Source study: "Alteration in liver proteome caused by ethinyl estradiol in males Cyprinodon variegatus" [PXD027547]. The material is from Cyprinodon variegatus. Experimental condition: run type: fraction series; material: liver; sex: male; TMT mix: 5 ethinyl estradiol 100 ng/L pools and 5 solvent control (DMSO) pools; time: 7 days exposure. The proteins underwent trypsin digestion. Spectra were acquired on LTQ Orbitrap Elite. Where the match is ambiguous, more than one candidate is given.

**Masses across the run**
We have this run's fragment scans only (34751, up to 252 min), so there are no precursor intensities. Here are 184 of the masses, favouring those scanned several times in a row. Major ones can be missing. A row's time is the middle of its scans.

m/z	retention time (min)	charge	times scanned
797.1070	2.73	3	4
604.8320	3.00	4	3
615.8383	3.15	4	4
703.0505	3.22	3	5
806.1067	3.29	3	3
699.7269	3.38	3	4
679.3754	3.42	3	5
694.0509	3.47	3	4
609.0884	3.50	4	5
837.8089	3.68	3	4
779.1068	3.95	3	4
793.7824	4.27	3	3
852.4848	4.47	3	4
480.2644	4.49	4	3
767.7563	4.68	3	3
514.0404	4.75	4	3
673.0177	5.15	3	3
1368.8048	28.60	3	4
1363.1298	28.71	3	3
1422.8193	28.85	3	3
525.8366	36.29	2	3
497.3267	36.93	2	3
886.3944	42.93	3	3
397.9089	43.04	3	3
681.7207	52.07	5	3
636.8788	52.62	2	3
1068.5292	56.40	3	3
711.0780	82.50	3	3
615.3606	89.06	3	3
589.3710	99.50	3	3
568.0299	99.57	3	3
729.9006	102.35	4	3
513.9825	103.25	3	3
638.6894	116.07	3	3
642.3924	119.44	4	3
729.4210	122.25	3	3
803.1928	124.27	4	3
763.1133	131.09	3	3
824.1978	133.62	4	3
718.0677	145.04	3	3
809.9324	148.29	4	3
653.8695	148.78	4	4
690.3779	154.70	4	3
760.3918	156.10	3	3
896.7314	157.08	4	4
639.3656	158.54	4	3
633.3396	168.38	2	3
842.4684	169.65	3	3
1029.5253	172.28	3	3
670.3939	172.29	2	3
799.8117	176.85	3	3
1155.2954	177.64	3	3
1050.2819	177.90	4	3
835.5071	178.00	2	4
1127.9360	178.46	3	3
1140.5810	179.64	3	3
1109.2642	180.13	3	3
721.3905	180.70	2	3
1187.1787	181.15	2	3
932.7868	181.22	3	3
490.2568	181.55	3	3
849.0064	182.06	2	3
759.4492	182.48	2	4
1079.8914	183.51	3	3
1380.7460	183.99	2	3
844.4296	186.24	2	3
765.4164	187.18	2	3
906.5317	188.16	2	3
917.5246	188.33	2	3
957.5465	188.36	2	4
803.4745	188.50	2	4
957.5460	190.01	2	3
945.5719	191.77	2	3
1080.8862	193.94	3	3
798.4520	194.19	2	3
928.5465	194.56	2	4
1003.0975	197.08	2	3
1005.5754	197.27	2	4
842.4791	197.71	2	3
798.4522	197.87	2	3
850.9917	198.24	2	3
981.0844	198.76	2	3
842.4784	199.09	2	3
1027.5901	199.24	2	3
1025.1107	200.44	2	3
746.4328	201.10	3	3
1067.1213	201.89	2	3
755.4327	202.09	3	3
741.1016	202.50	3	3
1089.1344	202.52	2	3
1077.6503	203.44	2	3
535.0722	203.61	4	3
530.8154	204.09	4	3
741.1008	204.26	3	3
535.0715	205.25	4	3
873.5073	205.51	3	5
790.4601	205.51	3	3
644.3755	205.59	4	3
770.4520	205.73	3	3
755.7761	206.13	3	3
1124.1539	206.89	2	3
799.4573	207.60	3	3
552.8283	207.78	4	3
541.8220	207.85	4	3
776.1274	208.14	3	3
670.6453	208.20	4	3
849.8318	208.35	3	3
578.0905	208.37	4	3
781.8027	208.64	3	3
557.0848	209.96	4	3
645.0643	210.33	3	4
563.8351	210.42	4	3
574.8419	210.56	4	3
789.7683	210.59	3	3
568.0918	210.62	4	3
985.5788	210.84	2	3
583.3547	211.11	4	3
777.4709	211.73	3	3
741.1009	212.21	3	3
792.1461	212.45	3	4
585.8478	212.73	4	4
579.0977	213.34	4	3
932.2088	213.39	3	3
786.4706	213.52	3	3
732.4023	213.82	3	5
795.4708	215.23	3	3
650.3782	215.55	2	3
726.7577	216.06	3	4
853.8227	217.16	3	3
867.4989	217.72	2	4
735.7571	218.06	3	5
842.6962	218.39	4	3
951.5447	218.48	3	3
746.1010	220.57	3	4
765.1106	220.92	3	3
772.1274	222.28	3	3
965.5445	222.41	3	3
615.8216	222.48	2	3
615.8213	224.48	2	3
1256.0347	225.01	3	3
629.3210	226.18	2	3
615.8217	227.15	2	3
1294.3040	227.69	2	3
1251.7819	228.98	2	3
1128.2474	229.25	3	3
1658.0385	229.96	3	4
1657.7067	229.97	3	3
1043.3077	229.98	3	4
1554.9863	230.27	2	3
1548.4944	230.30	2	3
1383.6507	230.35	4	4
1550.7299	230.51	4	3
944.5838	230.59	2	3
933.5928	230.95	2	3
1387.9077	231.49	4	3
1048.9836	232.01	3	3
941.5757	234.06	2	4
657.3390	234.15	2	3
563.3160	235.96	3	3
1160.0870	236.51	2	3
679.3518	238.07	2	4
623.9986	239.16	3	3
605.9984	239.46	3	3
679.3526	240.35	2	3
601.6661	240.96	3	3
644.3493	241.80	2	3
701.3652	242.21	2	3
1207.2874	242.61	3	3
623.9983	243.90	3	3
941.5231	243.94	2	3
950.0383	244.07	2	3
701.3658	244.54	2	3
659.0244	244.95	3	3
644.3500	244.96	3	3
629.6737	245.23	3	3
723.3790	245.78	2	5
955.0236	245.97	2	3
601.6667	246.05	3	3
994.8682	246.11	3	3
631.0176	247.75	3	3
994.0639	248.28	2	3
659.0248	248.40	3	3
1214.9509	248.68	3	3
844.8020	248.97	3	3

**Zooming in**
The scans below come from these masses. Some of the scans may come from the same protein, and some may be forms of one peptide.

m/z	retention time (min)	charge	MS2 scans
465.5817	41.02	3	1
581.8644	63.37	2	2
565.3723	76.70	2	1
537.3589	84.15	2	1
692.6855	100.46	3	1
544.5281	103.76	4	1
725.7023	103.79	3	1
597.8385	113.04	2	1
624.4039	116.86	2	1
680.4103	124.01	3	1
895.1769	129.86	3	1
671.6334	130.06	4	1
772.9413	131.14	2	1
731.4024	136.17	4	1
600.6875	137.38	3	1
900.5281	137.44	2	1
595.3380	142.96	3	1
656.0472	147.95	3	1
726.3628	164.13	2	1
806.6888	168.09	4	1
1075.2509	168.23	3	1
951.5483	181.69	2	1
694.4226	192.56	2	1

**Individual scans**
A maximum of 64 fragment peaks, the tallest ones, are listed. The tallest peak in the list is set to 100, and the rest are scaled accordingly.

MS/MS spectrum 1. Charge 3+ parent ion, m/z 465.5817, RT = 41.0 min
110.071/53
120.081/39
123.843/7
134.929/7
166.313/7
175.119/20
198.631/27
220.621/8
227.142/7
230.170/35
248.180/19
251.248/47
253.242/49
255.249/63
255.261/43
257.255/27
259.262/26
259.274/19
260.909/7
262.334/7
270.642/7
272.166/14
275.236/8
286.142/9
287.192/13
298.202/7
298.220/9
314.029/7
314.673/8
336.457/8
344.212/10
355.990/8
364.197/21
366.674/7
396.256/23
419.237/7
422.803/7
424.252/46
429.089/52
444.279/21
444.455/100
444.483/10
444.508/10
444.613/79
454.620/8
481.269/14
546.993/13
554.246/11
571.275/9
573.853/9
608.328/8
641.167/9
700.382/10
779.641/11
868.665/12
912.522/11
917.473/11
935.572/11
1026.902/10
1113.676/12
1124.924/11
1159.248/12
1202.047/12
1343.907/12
Candidate: (+229.16)-GHFGPVHC(+57.02)VR (toss-up)
Fragment ions: 110.071: imm H | 120.081: imm F | 175.119: y1 | 230.170: intact tag | 286.142: y4++ | 287.192: b1 | 314.673: b4++ | 396.256: a2 | 424.252: b2 | 481.269: b7++ | 554.246: y4-NH3 | 571.275: y4

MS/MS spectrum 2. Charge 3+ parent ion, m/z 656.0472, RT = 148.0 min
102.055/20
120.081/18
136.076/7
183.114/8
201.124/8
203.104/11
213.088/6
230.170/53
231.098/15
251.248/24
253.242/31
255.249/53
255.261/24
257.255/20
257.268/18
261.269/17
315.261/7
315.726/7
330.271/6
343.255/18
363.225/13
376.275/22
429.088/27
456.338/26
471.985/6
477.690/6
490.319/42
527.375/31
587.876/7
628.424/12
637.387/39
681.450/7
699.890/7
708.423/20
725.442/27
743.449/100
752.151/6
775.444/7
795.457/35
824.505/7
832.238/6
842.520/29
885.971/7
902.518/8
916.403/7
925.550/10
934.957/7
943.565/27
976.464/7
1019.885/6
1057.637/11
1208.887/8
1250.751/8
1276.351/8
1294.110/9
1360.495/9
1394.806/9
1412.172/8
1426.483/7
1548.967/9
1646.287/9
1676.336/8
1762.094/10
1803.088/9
Candidate: (+229.16)-LLAESVTEVSAFNK(+229.16) (near certain)
Fragment ions: 102.055: imm E | 120.081: imm F | 183.114: int. VT-H2O | 201.124: int. VT | 203.104: int. TE-CO | 213.088: int. TE-H2O | 230.170: intact tag | 231.098: int. TE | 315.261: a1 | 343.255: b1 | 376.275: y1 | 456.338: b2 | 490.319: y2 | 527.375: b3 | 637.387: y3 | 708.423: y4 | 725.442: b5-H2O | 743.449: b5 | 795.457: y5 | 824.505: b6-H2O | 842.520: b6 | 925.550: b7-H2O | 943.565: b7

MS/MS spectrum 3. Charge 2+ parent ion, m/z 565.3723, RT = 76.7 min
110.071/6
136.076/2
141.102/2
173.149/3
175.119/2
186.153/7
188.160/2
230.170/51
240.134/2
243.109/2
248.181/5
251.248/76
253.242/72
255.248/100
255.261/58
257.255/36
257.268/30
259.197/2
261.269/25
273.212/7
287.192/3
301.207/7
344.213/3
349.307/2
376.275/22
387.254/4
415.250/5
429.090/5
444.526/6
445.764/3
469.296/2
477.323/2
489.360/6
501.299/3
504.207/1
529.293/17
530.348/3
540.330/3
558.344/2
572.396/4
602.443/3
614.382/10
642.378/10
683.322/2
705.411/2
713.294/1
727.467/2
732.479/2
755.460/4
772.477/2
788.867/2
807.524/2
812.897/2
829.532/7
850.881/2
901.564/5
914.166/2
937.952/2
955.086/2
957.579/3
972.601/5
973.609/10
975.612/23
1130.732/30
Candidate: (+229.16)-APAALTK(+229.16) (likely)
Fragment ions: 230.170: intact tag | 273.212: a1 | 301.207: b1 | 376.275: y1 | 469.296: b3 | 477.323: y2 | 540.330: b4 | 572.396: y3-H2O | 732.479: y5 | 829.532: y6

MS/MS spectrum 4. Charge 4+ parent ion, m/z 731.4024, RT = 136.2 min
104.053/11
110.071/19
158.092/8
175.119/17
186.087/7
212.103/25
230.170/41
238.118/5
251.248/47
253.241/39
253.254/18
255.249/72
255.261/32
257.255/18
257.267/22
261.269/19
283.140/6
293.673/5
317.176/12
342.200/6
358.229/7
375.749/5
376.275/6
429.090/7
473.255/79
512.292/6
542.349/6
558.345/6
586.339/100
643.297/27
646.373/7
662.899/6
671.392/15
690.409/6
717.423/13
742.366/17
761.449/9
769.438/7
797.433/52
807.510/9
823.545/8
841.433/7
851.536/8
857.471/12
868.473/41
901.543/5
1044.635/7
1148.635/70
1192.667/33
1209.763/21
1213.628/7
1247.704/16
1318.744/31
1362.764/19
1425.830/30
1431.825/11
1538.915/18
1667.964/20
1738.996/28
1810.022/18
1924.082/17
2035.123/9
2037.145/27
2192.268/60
Candidate: (+229.16)-QDLPNAMNAAELTDK(+229.16)LNLHSLR (near certain)
Fragment ions: 104.053: imm M | 110.071: imm H | 158.092: y1-NH3 | 175.119: y1 | 186.087: int. NA | 212.103: int. PN | 230.170: intact tag | 283.140: int. PNA | 358.229: b1 | 473.255: b2 | 512.292: y4 | 558.345: a3 | 586.339: b3 | 662.899: y9++ | 761.449: y11-NH3++ | 769.438: a5 | 797.433: b5 | 868.473: b6 | 1209.763: y8 | 1425.830: y10 | 1538.915: y11 | 1667.964: y12 | 1738.996: y13 | 1810.022: y14 | 1924.082: y15
Probably co-isolated: (+229.16)-AIQEWLQDHVVPGC(+57.02)PGR (3+, m/z 731.05): 542.349: b3 | 643.297: y6 | 671.392: b4 | 742.366: y7 | 841.433: y8 | 857.471: b5

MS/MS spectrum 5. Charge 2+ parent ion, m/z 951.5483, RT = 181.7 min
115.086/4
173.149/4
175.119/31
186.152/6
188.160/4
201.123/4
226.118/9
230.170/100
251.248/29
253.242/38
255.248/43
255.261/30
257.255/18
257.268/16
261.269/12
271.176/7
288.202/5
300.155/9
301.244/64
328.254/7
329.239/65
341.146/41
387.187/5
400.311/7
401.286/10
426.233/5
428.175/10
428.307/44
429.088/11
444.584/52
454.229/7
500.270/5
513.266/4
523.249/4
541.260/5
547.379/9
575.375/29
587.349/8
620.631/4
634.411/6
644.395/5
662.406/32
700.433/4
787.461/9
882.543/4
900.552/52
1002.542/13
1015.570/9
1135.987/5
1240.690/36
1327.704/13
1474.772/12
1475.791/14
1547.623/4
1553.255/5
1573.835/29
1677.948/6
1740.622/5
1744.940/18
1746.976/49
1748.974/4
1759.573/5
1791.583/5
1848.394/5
Candidate: (+229.16)-VVFSPQDISLGELLR (near certain)
Fragment ions: 175.119: y1 | 201.123: int. IS | 226.118: int. PQ | 230.170: intact tag | 271.176: y2-NH3 | 288.202: y2 | 300.155: int. LGE | 301.244: a1 | 329.239: b1 | 341.146: int. PQD | 387.187: int. SLGE | 400.311: a2 | 401.286: y3 | 428.175: int. SPQD | 428.307: b2 | 454.229: int. PQDI | 541.260: int. PQDIS | 547.379: a3 | 575.375: b3 | 587.349: y5 | 634.411: a4 | 644.395: b4-H2O | 662.406: b4 | 700.433: y6 | 787.461: y7 | 882.543: y8-H2O | 900.552: y8 | 1002.542: b7 | 1015.570: y9 | 1240.690: y11 | 1327.704: y12 | 1474.772: y13 | 1573.835: y14

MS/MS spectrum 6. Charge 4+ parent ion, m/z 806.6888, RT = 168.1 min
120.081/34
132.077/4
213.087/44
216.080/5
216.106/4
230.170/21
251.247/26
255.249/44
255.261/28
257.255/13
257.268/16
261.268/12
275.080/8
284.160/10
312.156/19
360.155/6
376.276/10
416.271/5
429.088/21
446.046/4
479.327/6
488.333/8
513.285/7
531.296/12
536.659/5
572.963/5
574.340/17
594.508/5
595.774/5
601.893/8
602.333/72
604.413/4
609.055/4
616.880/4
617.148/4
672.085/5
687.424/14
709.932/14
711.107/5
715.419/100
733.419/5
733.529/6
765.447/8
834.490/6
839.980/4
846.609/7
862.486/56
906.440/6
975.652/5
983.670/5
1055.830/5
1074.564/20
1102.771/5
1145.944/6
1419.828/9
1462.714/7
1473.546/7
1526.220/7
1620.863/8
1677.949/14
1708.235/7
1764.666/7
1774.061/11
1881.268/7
Candidate: (+229.16)-DVSALFPDVVNC(+57.02)MQTDNLELK(+229.16)K(+229.16) (near certain)
Fragment ions: 120.081: imm F | 213.087: int. PD | 230.170: intact tag | 275.080: int. NC(+57.02) | 312.156: int. PDV | 360.155: int. FPD | 376.276: y1 | 416.271: a2 | 479.327: y4-H2O++ | 488.333: y4++ | 513.285: b3-H2O | 531.296: b3 | 574.340: a4 | 601.893: y6++ | 602.333: b4 | 687.424: a5 | 709.932: y8++ | 715.419: b5 | 733.529: y2 | 765.447: y9-NH3++ | 834.490: a6 | 846.609: y3 | 862.486: b6 | 975.652: y4 | 1074.564: b8 | 1677.949: y10

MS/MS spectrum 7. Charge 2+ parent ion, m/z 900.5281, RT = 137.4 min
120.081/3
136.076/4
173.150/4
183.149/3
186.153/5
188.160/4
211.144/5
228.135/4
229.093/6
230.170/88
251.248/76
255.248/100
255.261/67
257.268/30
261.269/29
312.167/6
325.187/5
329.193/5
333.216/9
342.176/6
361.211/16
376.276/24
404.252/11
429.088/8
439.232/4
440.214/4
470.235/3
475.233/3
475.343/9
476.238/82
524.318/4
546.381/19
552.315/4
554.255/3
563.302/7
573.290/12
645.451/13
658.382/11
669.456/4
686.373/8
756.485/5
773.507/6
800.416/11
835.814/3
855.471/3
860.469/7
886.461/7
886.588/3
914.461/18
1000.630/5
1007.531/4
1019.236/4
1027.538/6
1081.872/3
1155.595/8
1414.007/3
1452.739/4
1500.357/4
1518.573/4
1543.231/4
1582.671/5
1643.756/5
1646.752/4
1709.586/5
Candidate: (+229.16)-MDPLNNLQVAVK(+229.16) (near certain)
Fragment ions: 230.170: intact tag | 325.187: int. PLN | 333.216: a1 | 342.176: int. LNN | 361.211: b1 | 376.276: y1 | 439.232: int. PLNN | 440.214: int. DPLN | 470.235: int. NNLQ | 475.343: y2 | 476.238: b2 | 546.381: y3 | 552.315: int. PLNNL | 573.290: b3 | 645.451: y4 | 658.382: a4 | 686.373: b4 | 756.485: y5-NH3 | 773.507: y5 | 800.416: b5 | 886.461: a6 | 886.588: y6 | 914.461: b6 | 1000.630: y7 | 1027.538: b7 | 1155.595: b8

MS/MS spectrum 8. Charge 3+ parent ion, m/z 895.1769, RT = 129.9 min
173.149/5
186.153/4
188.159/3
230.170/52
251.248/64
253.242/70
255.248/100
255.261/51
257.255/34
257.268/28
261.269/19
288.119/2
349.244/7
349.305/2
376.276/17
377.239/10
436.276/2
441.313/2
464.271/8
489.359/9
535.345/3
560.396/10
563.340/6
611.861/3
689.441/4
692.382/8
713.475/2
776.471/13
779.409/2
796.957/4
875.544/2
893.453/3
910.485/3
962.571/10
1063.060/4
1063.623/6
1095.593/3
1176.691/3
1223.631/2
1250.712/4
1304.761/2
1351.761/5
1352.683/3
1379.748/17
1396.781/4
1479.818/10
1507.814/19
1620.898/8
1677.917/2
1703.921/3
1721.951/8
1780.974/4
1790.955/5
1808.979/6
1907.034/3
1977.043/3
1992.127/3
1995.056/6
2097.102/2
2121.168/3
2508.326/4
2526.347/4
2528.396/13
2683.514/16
Candidate: (+229.16)-FSVESNK(+229.16)EQLTSVSEALK(+229.16) (near certain)
Fragment ions: 230.170: intact tag | 288.119: int. SEA | 349.244: a1 | 376.276: y1 | 377.239: b1 | 436.276: a2 | 464.271: b2 | 489.359: y2 | 535.345: a3 | 560.396: y3 | 563.340: b3 | 689.441: y4 | 692.382: b4 | 776.471: y5 | 779.409: b5 | 875.544: y6 | 893.453: b6 | 962.571: y7 | 1063.623: y8 | 1250.712: b7 | 1304.761: y10 | 1351.761: a8 | 1379.748: b8 | 1479.818: a9 | 1507.814: b9 | 1620.898: b10 | 1703.921: b11-H2O | 1721.951: b11 | 1780.974: a12 | 1790.955: b12-H2O | 1808.979: b12 | 1992.127: y14 | 2121.168: y15 | 2683.514: p

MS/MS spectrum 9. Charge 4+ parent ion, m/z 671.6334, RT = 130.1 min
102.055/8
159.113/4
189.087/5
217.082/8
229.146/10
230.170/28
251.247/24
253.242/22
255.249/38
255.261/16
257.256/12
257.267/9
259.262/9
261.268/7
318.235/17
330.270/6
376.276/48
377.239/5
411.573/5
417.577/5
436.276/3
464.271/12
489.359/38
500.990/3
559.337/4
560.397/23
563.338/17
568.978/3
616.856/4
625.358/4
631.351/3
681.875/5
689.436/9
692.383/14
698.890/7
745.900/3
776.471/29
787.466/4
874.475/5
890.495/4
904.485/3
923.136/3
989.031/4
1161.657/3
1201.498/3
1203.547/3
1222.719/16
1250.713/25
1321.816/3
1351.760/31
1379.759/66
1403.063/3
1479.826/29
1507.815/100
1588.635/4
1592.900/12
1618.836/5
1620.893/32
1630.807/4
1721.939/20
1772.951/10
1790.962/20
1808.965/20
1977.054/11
The same neutral mass as scan 8, in a different charge state and at about the same time. Recurring here: scan 8's b10, b11, b12, y1, y2, y3, y4 and y5.
Candidate: (+229.16)-FSVESNK(+229.16)EQLTSVSEALK(+229.16) (near certain)
Fragment ions: 102.055: imm E | 189.087: int. TS | 217.082: int. ES | 230.170: intact tag | 376.276: y1 | 377.239: b1 | 436.276: a2 | 464.271: b2 | 489.359: y2 | 559.337: int. SNK(+229.16) | 560.397: y3 | 563.338: b3 | 616.856: b7-H2O++ | 681.875: b8-NH3++ | 689.436: y4 | 692.383: b4 | 745.900: b9-NH3++ | 776.471: y5 | 989.031: b14-H2O++ | 1222.719: a7 | 1250.713: b7 | 1351.760: a8 | 1379.759: b8 | 1479.826: a9 | 1507.815: b9 | 1592.900: a10 | 1620.893: b10 | 1721.939: b11 | 1790.962: b12-H2O | 1808.965: b12 | 1977.054: b14-H2O

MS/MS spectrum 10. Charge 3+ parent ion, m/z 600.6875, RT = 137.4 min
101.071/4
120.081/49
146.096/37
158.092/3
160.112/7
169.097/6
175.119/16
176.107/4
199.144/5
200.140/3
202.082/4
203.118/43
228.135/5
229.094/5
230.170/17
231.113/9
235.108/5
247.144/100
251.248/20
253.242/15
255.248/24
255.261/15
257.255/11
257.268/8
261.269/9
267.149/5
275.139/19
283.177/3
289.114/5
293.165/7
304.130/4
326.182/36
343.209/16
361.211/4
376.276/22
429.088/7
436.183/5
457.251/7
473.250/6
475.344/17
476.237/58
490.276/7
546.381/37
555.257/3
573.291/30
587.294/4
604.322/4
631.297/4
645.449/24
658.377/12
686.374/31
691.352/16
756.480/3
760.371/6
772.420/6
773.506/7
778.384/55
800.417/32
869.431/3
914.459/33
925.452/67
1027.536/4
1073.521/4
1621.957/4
The same neutral mass as scan 7, in a different charge state and at about the same time. Recurring here: scan 7's b5, b6, b7, y1, y2, y3, y4 and y5.
Candidate: (+229.16)-MDPLNNLQVAVK(+229.16) (near certain)
Fragment ions: 101.071: imm Q | 230.170: intact tag | 361.211: b1 | 376.276: y1 | 475.344: y2 | 476.237: b2 | 546.381: y3 | 573.291: b3 | 645.449: y4 | 658.377: a4 | 686.374: b4 | 756.480: y5-NH3 | 772.420: a5 | 773.506: y5 | 800.417: b5 | 914.459: b6 | 1027.536: b7

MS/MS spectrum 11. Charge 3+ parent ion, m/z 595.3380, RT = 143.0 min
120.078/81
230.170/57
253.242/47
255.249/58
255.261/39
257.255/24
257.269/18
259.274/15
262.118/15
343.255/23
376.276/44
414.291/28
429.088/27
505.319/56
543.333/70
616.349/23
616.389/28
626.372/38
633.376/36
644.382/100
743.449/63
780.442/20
Candidate: (+229.16)-LAETVFNFQEK(+229.16) (near certain)
Fragment ions: 120.078: imm F | 230.170: intact tag | 262.118: int. FN | 343.255: b1 | 376.276: y1 | 414.291: b2 | 505.319: y2 | 543.333: b3 | 616.349: y3-NH3 | 616.389: a4 | 626.372: b4-H2O | 633.376: y3 | 644.382: b4 | 743.449: b5 | 780.442: y4

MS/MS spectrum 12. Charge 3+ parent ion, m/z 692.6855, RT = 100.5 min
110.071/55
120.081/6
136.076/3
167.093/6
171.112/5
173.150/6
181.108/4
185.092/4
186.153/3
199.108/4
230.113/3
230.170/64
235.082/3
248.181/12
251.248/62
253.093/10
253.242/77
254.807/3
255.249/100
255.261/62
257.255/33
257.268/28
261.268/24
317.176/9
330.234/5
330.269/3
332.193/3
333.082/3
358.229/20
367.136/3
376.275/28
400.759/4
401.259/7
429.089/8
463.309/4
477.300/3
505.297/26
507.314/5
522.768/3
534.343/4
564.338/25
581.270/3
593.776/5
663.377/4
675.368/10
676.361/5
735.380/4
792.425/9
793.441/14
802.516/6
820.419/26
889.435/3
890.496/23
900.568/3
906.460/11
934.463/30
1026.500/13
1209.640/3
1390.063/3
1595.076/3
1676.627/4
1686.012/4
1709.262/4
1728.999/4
Candidate: (+229.16)-QFWENHDPTQGMK(+229.16) (near certain)
Fragment ions: 110.071: imm H | 120.081: imm F | 230.170: intact tag | 330.234: a1 | 358.229: b1 | 367.136: int. NHD | 376.275: y1 | 477.300: a2 | 505.297: b2 | 507.314: y2 | 564.338: y3 | 593.776: b7++ | 663.377: a3 | 675.368: y4-NH3 | 792.425: a4 | 793.441: y5 | 820.419: b4 | 890.496: y6 | 906.460: a5 | 934.463: b5

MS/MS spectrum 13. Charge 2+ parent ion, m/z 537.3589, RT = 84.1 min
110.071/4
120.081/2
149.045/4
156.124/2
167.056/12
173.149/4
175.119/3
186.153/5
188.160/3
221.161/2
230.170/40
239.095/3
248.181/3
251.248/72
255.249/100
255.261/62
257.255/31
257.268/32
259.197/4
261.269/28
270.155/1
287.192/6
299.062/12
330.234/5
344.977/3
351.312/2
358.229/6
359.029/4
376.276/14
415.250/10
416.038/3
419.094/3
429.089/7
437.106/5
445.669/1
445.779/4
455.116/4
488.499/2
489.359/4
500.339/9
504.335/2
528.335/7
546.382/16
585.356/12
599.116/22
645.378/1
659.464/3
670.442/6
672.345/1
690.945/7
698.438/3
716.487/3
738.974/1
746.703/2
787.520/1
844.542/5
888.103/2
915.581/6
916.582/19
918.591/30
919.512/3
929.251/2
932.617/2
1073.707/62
Candidate: (+229.16)-GAGLGLK(+229.16) (very likely)
Fragment ions: 230.170: intact tag | 259.197: a1 | 287.192: b1 | 330.234: y4++ | 358.229: b2 | 376.276: y1 | 415.250: b3 | 489.359: y2 | 500.339: a4 | 528.335: b4 | 546.382: y3 | 585.356: b5 | 659.464: y4 | 670.442: a6 | 698.438: b6 | 716.487: y5 | 787.520: y6 | 1073.707: p

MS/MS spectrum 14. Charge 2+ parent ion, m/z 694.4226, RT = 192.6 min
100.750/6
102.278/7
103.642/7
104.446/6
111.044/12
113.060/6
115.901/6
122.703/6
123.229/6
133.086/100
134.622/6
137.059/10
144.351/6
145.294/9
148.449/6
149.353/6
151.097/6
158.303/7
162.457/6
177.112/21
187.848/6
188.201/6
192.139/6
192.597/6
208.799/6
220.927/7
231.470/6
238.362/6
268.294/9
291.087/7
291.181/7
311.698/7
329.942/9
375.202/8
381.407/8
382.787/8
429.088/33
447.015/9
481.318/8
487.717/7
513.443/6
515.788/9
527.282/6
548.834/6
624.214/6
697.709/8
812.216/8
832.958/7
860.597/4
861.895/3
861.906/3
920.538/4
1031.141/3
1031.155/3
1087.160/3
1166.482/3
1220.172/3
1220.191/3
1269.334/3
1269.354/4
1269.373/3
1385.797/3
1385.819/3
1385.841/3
Candidate: unidentified

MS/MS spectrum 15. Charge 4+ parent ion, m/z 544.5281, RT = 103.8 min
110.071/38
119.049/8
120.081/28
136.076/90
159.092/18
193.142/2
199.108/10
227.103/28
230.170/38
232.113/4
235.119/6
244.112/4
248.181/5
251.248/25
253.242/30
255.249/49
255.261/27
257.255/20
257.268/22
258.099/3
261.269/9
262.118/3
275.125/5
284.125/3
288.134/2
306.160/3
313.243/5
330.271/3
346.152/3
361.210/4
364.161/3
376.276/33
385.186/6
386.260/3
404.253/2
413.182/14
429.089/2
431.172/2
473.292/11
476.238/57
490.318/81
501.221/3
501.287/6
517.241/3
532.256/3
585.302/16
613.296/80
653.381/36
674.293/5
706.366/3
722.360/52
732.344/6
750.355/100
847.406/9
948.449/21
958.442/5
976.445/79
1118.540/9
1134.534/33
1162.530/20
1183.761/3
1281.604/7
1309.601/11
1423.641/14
Candidate: (+229.16)-MDHHPEWFNVYNK(+229.16) (near certain)
Fragment ions: 110.071: imm H | 120.081: imm F | 136.076: imm Y | 159.092: imm W | 199.108: int. PE-CO | 227.103: int. PE | 230.170: intact tag | 235.119: int. HP | 262.118: int. FN | 275.125: int. HH | 346.152: int. HPE-H2O | 361.210: b1 | 364.161: int. HPE | 376.276: y1 | 413.182: int. PEW | 473.292: y2-NH3 | 476.238: b2 | 490.318: y2 | 501.221: int. HHPE | 585.302: a3 | 613.296: b3 | 653.381: y3 | 674.293: int. PEWFN | 722.360: a4 | 732.344: b4-H2O | 750.355: b4 | 847.406: b5 | 948.449: a6 | 958.442: b6-H2O | 976.445: b6 | 1134.534: a7 | 1162.530: b7 | 1281.604: a8 | 1309.601: b8 | 1423.641: b9

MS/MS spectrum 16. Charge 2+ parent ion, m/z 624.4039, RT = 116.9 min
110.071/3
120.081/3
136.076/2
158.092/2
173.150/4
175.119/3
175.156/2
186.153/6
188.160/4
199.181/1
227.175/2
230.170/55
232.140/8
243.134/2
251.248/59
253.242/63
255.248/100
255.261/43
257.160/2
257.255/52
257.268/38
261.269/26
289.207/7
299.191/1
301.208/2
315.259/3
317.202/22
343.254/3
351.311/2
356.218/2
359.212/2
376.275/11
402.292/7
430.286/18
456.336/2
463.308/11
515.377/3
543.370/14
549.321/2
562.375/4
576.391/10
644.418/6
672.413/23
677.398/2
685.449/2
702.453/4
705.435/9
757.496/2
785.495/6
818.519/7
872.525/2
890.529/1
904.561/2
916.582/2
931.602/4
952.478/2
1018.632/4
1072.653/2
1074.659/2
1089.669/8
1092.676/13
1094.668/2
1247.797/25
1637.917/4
Candidate: (+229.16)-SLLELSK(+229.16) (near certain)
Fragment ions: 230.170: intact tag | 289.207: a1 | 317.202: b1 | 356.218: int. LLE | 376.275: y1 | 402.292: a2 | 430.286: b2 | 463.308: y2 | 515.377: a3 | 543.370: b3 | 576.391: y3 | 644.418: a4 | 672.413: b4 | 705.435: y4 | 785.495: b5 | 818.519: y5 | 872.525: b6 | 931.602: y6 | 1247.797: p

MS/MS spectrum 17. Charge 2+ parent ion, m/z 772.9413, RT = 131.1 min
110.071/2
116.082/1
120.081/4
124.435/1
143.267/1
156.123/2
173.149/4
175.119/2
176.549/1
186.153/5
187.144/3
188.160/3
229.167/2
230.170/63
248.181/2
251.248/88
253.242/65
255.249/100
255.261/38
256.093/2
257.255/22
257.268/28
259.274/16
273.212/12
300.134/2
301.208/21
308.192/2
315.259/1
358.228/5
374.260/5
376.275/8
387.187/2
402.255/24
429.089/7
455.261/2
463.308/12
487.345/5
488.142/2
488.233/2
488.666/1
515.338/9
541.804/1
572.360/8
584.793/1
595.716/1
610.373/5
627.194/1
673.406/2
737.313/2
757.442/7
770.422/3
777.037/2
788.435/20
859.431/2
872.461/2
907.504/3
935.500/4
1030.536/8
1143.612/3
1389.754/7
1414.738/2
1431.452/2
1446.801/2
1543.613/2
Candidate: (+229.16)-ATIGTDFFSK(+229.16) (near certain)
Fragment ions: 120.081: imm F | 230.170: intact tag | 273.212: a1 | 301.208: b1 | 374.260: a2 | 376.275: y1 | 387.187: int. IGTD | 402.255: b2 | 463.308: y2 | 487.345: a3 | 515.338: b3 | 572.360: b4 | 610.373: y3 | 673.406: b5 | 757.442: y4 | 770.422: b6-H2O | 788.435: b6 | 872.461: y5 | 907.504: a7 | 935.500: b7 | 1030.536: y7 | 1143.612: y8

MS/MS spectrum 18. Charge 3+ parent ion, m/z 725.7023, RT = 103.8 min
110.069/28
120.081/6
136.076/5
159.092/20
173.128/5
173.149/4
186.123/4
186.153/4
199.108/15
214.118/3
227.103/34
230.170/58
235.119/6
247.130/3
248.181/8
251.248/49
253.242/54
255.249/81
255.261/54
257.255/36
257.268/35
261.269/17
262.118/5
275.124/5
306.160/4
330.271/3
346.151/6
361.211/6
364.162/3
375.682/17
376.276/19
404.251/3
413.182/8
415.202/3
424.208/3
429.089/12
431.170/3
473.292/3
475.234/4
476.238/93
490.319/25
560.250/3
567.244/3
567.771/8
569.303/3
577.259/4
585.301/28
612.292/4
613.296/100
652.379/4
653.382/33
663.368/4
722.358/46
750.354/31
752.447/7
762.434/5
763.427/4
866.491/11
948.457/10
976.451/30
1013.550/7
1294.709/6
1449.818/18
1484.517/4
Same neutral mass as scan 15, at another charge and at about the same time. Recurring here: that scan's b1, b2, b3, b4, b6, y1, y2 and y3.
Candidate: (+229.16)-MDHHPEWFNVYNK(+229.16) (near certain)
Fragment ions: 120.081: imm F | 136.076: imm Y | 159.092: imm W | 186.123: int. NV-CO | 199.108: int. PE-CO | 214.118: int. NV | 227.103: int. PE | 230.170: intact tag | 235.119: int. HP | 247.130: int. HH-CO | 262.118: int. FN | 275.124: int. HH | 346.151: int. HPE-H2O | 361.211: b1 | 364.162: int. HPE | 375.682: b4++ | 376.276: y1 | 413.182: int. PEW | 415.202: b5-H2O++ | 424.208: b5++ | 473.292: y2-NH3 | 476.238: b2 | 490.319: y2 | 560.250: int. PEWF | 585.301: a3 | 613.296: b3 | 653.382: y3 | 722.358: a4 | 750.354: b4 | 752.447: y4 | 866.491: y5 | 948.457: a6 | 976.451: b6

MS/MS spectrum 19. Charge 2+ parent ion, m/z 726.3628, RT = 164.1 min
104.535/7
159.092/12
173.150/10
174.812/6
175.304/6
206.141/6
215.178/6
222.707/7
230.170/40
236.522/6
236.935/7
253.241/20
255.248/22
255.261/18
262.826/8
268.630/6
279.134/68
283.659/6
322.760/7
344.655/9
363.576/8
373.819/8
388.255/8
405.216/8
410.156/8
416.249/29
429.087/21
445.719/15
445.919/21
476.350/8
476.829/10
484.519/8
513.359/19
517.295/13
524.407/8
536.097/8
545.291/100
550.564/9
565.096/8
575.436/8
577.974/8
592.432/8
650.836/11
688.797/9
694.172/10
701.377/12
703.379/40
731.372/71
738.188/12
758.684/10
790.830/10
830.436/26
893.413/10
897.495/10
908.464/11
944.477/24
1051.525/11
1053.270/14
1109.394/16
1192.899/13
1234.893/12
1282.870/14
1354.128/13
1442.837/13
Candidate: (+229.16)-WEWVNQTPY (near certain)
Fragment ions: 159.092: imm W | 230.170: intact tag | 279.134: y2 | 388.255: a1 | 416.249: b1 | 517.295: a2 | 545.291: b2 | 703.379: a3 | 731.372: b3 | 830.436: b4 | 944.477: b5

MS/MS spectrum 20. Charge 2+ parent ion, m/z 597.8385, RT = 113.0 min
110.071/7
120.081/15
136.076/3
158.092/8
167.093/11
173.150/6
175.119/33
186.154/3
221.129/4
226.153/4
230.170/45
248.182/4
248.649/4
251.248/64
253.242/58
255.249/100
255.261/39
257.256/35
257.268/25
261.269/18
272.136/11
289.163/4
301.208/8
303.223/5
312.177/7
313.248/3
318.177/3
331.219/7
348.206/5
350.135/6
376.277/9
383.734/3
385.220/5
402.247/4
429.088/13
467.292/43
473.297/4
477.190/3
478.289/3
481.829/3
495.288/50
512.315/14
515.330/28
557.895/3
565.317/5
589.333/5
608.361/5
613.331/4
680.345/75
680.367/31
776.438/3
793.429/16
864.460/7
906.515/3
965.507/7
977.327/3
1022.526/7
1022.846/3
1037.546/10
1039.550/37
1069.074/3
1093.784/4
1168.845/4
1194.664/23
Candidate: (+229.16)-TFSDILNR (near certain)
Fragment ions: 120.081: imm F | 158.092: y1-NH3 | 175.119: y1 | 230.170: intact tag | 272.136: y2-NH3 | 289.163: y2 | 303.223: a1 | 331.219: b1 | 350.135: int. FSD | 385.220: y3-NH3 | 402.247: y3 | 478.289: b2 | 515.330: y4 | 565.317: b3 | 589.333: p-NH3++ | 613.331: y5-NH3 | 680.345: b4 | 793.429: b5 | 864.460: y7 | 906.515: b6 | 1194.664: p

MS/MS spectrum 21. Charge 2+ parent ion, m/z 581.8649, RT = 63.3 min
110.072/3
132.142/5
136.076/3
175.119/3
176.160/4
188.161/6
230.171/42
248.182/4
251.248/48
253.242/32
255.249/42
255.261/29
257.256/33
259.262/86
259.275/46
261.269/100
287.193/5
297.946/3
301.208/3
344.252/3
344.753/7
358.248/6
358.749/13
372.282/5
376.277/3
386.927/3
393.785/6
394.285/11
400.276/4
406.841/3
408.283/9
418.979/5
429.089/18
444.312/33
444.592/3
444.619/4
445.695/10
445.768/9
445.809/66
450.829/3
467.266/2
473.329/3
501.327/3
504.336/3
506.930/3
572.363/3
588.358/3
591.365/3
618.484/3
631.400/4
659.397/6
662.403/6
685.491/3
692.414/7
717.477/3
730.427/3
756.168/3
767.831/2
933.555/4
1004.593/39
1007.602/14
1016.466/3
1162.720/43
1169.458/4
Candidate: (+229.16)-ALSASQK(+229.16) (toss-up)
Fragment ions: 230.171: intact tag | 301.208: b1 | 376.277: y1 | 473.329: a3 | 501.327: b3 | 504.336: y2 | 572.363: b4 | 591.365: y3 | 631.400: a5 | 659.397: b5 | 662.403: y4 | 1162.720: p

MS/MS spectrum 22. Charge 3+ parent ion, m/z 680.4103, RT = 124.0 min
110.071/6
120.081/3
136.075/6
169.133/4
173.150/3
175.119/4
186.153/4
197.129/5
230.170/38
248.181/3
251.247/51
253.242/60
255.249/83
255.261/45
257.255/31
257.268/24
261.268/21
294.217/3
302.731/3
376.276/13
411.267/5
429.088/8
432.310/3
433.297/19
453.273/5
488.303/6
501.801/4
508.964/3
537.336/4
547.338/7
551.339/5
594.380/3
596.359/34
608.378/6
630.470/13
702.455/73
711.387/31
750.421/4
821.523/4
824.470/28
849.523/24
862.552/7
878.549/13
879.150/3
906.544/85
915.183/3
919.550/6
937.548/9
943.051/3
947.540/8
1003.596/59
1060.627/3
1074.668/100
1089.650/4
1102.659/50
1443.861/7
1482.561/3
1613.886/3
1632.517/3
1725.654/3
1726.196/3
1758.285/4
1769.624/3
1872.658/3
Candidate: (+229.16)-K(+229.16)DFGPVIIDYGK(+229.16) (near certain)
Fragment ions: 120.081: imm F | 136.075: imm Y | 169.133: int. PV-CO | 197.129: int. PV | 230.170: intact tag | 294.217: b1++ | 376.276: y1 | 433.297: y2 | 596.359: y3 | 608.378: b7++ | 702.455: b2 | 711.387: y4 | 821.523: a3 | 824.470: y5 | 849.523: b3 | 878.549: a4 | 906.544: b4 | 919.550: y6-H2O | 937.548: y6 | 1003.596: b5 | 1074.668: a6 | 1102.659: b6 | 1443.861: b9

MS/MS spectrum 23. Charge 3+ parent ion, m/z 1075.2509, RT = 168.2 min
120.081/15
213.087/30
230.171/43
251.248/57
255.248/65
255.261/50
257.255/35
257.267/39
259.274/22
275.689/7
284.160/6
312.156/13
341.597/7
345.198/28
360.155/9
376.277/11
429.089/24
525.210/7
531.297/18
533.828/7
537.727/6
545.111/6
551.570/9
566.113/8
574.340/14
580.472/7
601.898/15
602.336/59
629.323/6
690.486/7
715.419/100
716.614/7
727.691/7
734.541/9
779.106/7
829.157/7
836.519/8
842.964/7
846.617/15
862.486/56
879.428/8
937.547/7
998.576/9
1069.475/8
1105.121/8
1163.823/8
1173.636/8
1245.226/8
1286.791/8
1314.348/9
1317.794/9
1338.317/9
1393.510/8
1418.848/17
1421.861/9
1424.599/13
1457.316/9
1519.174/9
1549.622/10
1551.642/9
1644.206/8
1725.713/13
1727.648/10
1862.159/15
The same neutral mass as scan 6, in a different charge state and at about the same time. Recurring here: scan 6's b3, b4, b5, b6, y1, y3 and y6++.
Candidate: (+229.16)-DVSALFPDVVNC(+57.02)MQTDNLELK(+229.16)K(+229.16) (near certain)
Fragment ions: 120.081: imm F | 230.171: intact tag | 312.156: int. PDV | 345.198: b1 | 360.155: int. FPD | 376.277: y1 | 531.297: b3 | 574.340: a4 | 601.898: y6++ | 602.336: b4 | 715.419: b5 | 846.617: y3 | 862.486: b6 | 1173.636: b9

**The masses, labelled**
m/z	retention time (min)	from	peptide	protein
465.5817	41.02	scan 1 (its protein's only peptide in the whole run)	(+229.16)-GHFGPVHC(+57.02)VR (only a guess)	Serine-threonine kinase receptor-associated protein (A0A3Q2DG31), if the peptide is right (rests on one peptide)
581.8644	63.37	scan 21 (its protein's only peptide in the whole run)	(+229.16)-ALSASQK(+229.16) (uncertain)	G protein-coupled receptor 176 (A0A3Q2D7S8), if the peptide is right (rests on one peptide)
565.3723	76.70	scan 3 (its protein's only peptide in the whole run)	(+229.16)-APAALTK(+229.16) (uncertain)	Proteasome 26S subunit, non-ATPase 9 (A0A3Q2DM60), if the peptide is right (rests on one peptide)
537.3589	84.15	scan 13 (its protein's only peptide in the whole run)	(+229.16)-GAGLGLK(+229.16)	Prohibitin (A0A3Q2CXV3) (rests on one peptide)
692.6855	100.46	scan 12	(+229.16)-QFWENHDPTQGMK(+229.16)	Mitochondrial peptide methionine sulfoxide reductase (A0A3Q2FXK9)
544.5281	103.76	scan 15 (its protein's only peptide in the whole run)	(+229.16)-MDHHPEWFNVYNK(+229.16)	Pterin-4-alpha-carbinolamine dehydratase (A0A3Q2CG52) (rests on one peptide)
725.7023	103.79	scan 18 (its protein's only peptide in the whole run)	(+229.16)-MDHHPEWFNVYNK(+229.16)	Pterin-4-alpha-carbinolamine dehydratase (A0A3Q2CG52) (rests on one peptide)
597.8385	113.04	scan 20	(+229.16)-TFSDILNR	Dynein, cytoplasmic 1, heavy chain 1 (A0A3Q2D1J2)
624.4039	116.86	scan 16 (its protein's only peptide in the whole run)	(+229.16)-SLLELSK(+229.16)	Uncharacterized protein (A0A3Q2G2J9) (rests on one peptide)
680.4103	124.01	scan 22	(+229.16)-K(+229.16)DFGPVIIDYGK(+229.16)	Dynein, cytoplasmic 1, heavy chain 1 (A0A3Q2D1J2)
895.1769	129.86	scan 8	(+229.16)-FSVESNK(+229.16)EQLTSVSEALK(+229.16)	C-type lectin domain family 10 member A-like (A0A3Q2CYV5)
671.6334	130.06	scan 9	(+229.16)-FSVESNK(+229.16)EQLTSVSEALK(+229.16)	C-type lectin domain family 10 member A-like (A0A3Q2CYV5)
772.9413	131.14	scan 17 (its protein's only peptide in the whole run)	(+229.16)-ATIGTDFFSK(+229.16)	Ras-related protein Rab-7b (A0A3Q2DKG8) (rests on one peptide)
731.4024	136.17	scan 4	(+229.16)-QDLPNAMNAAELTDK(+229.16)LNLHSLR	ADP-ribosylation factor (A0A3Q2D9X9)
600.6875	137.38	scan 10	(+229.16)-MDPLNNLQVAVK(+229.16)	AP complex subunit beta (A0A3Q2E595)
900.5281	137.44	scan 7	(+229.16)-MDPLNNLQVAVK(+229.16)	AP complex subunit beta (A0A3Q2E595)
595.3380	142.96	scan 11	(+229.16)-LAETVFNFQEK(+229.16)	Dynein, cytoplasmic 1, heavy chain 1 (A0A3Q2D1J2)
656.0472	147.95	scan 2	(+229.16)-LLAESVTEVSAFNK(+229.16)	Dynein, cytoplasmic 1, heavy chain 1 (A0A3Q2D1J2)
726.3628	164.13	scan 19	(+229.16)-WEWVNQTPY	C-type lectin domain family 10 member A-like (A0A3Q2CYV5)
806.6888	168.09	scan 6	(+229.16)-DVSALFPDVVNC(+57.02)MQTDNLELK(+229.16)K(+229.16)	AP complex subunit beta (A0A3Q2E595)
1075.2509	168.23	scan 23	(+229.16)-DVSALFPDVVNC(+57.02)MQTDNLELK(+229.16)K(+229.16)	AP complex subunit beta (A0A3Q2E595)
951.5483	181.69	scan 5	(+229.16)-VVFSPQDISLGELLR	Mitochondrial peptide methionine sulfoxide reductase (A0A3Q2FXK9)
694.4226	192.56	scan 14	unknown	-

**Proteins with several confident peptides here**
- Scans 2, 11, 20 and 22: 4 peptides of Dynein, cytoplasmic 1, heavy chain 1 (A0A3Q2D1J2). These scans cover residues 788-798, 825-832, 1052-1063 and 1670-1683 of its 1702 residues.
- Scans 5 and 12: 2 peptides of Mitochondrial peptide methionine sulfoxide reductase (A0A3Q2FXK9). These scans cover residues 133-160 of its 250 residues.
- Scans 6, 7, 10 and 23: 2 peptides of AP complex subunit beta (A0A3Q2E595). These scans cover residues 46-67 and 845-856 of its 985 residues.
- Scans 8, 9 and 19: 2 peptides of C-type lectin domain family 10 member A-like (A0A3Q2CYV5). These scans cover residues 94-111 and 212-220 of its 279 residues.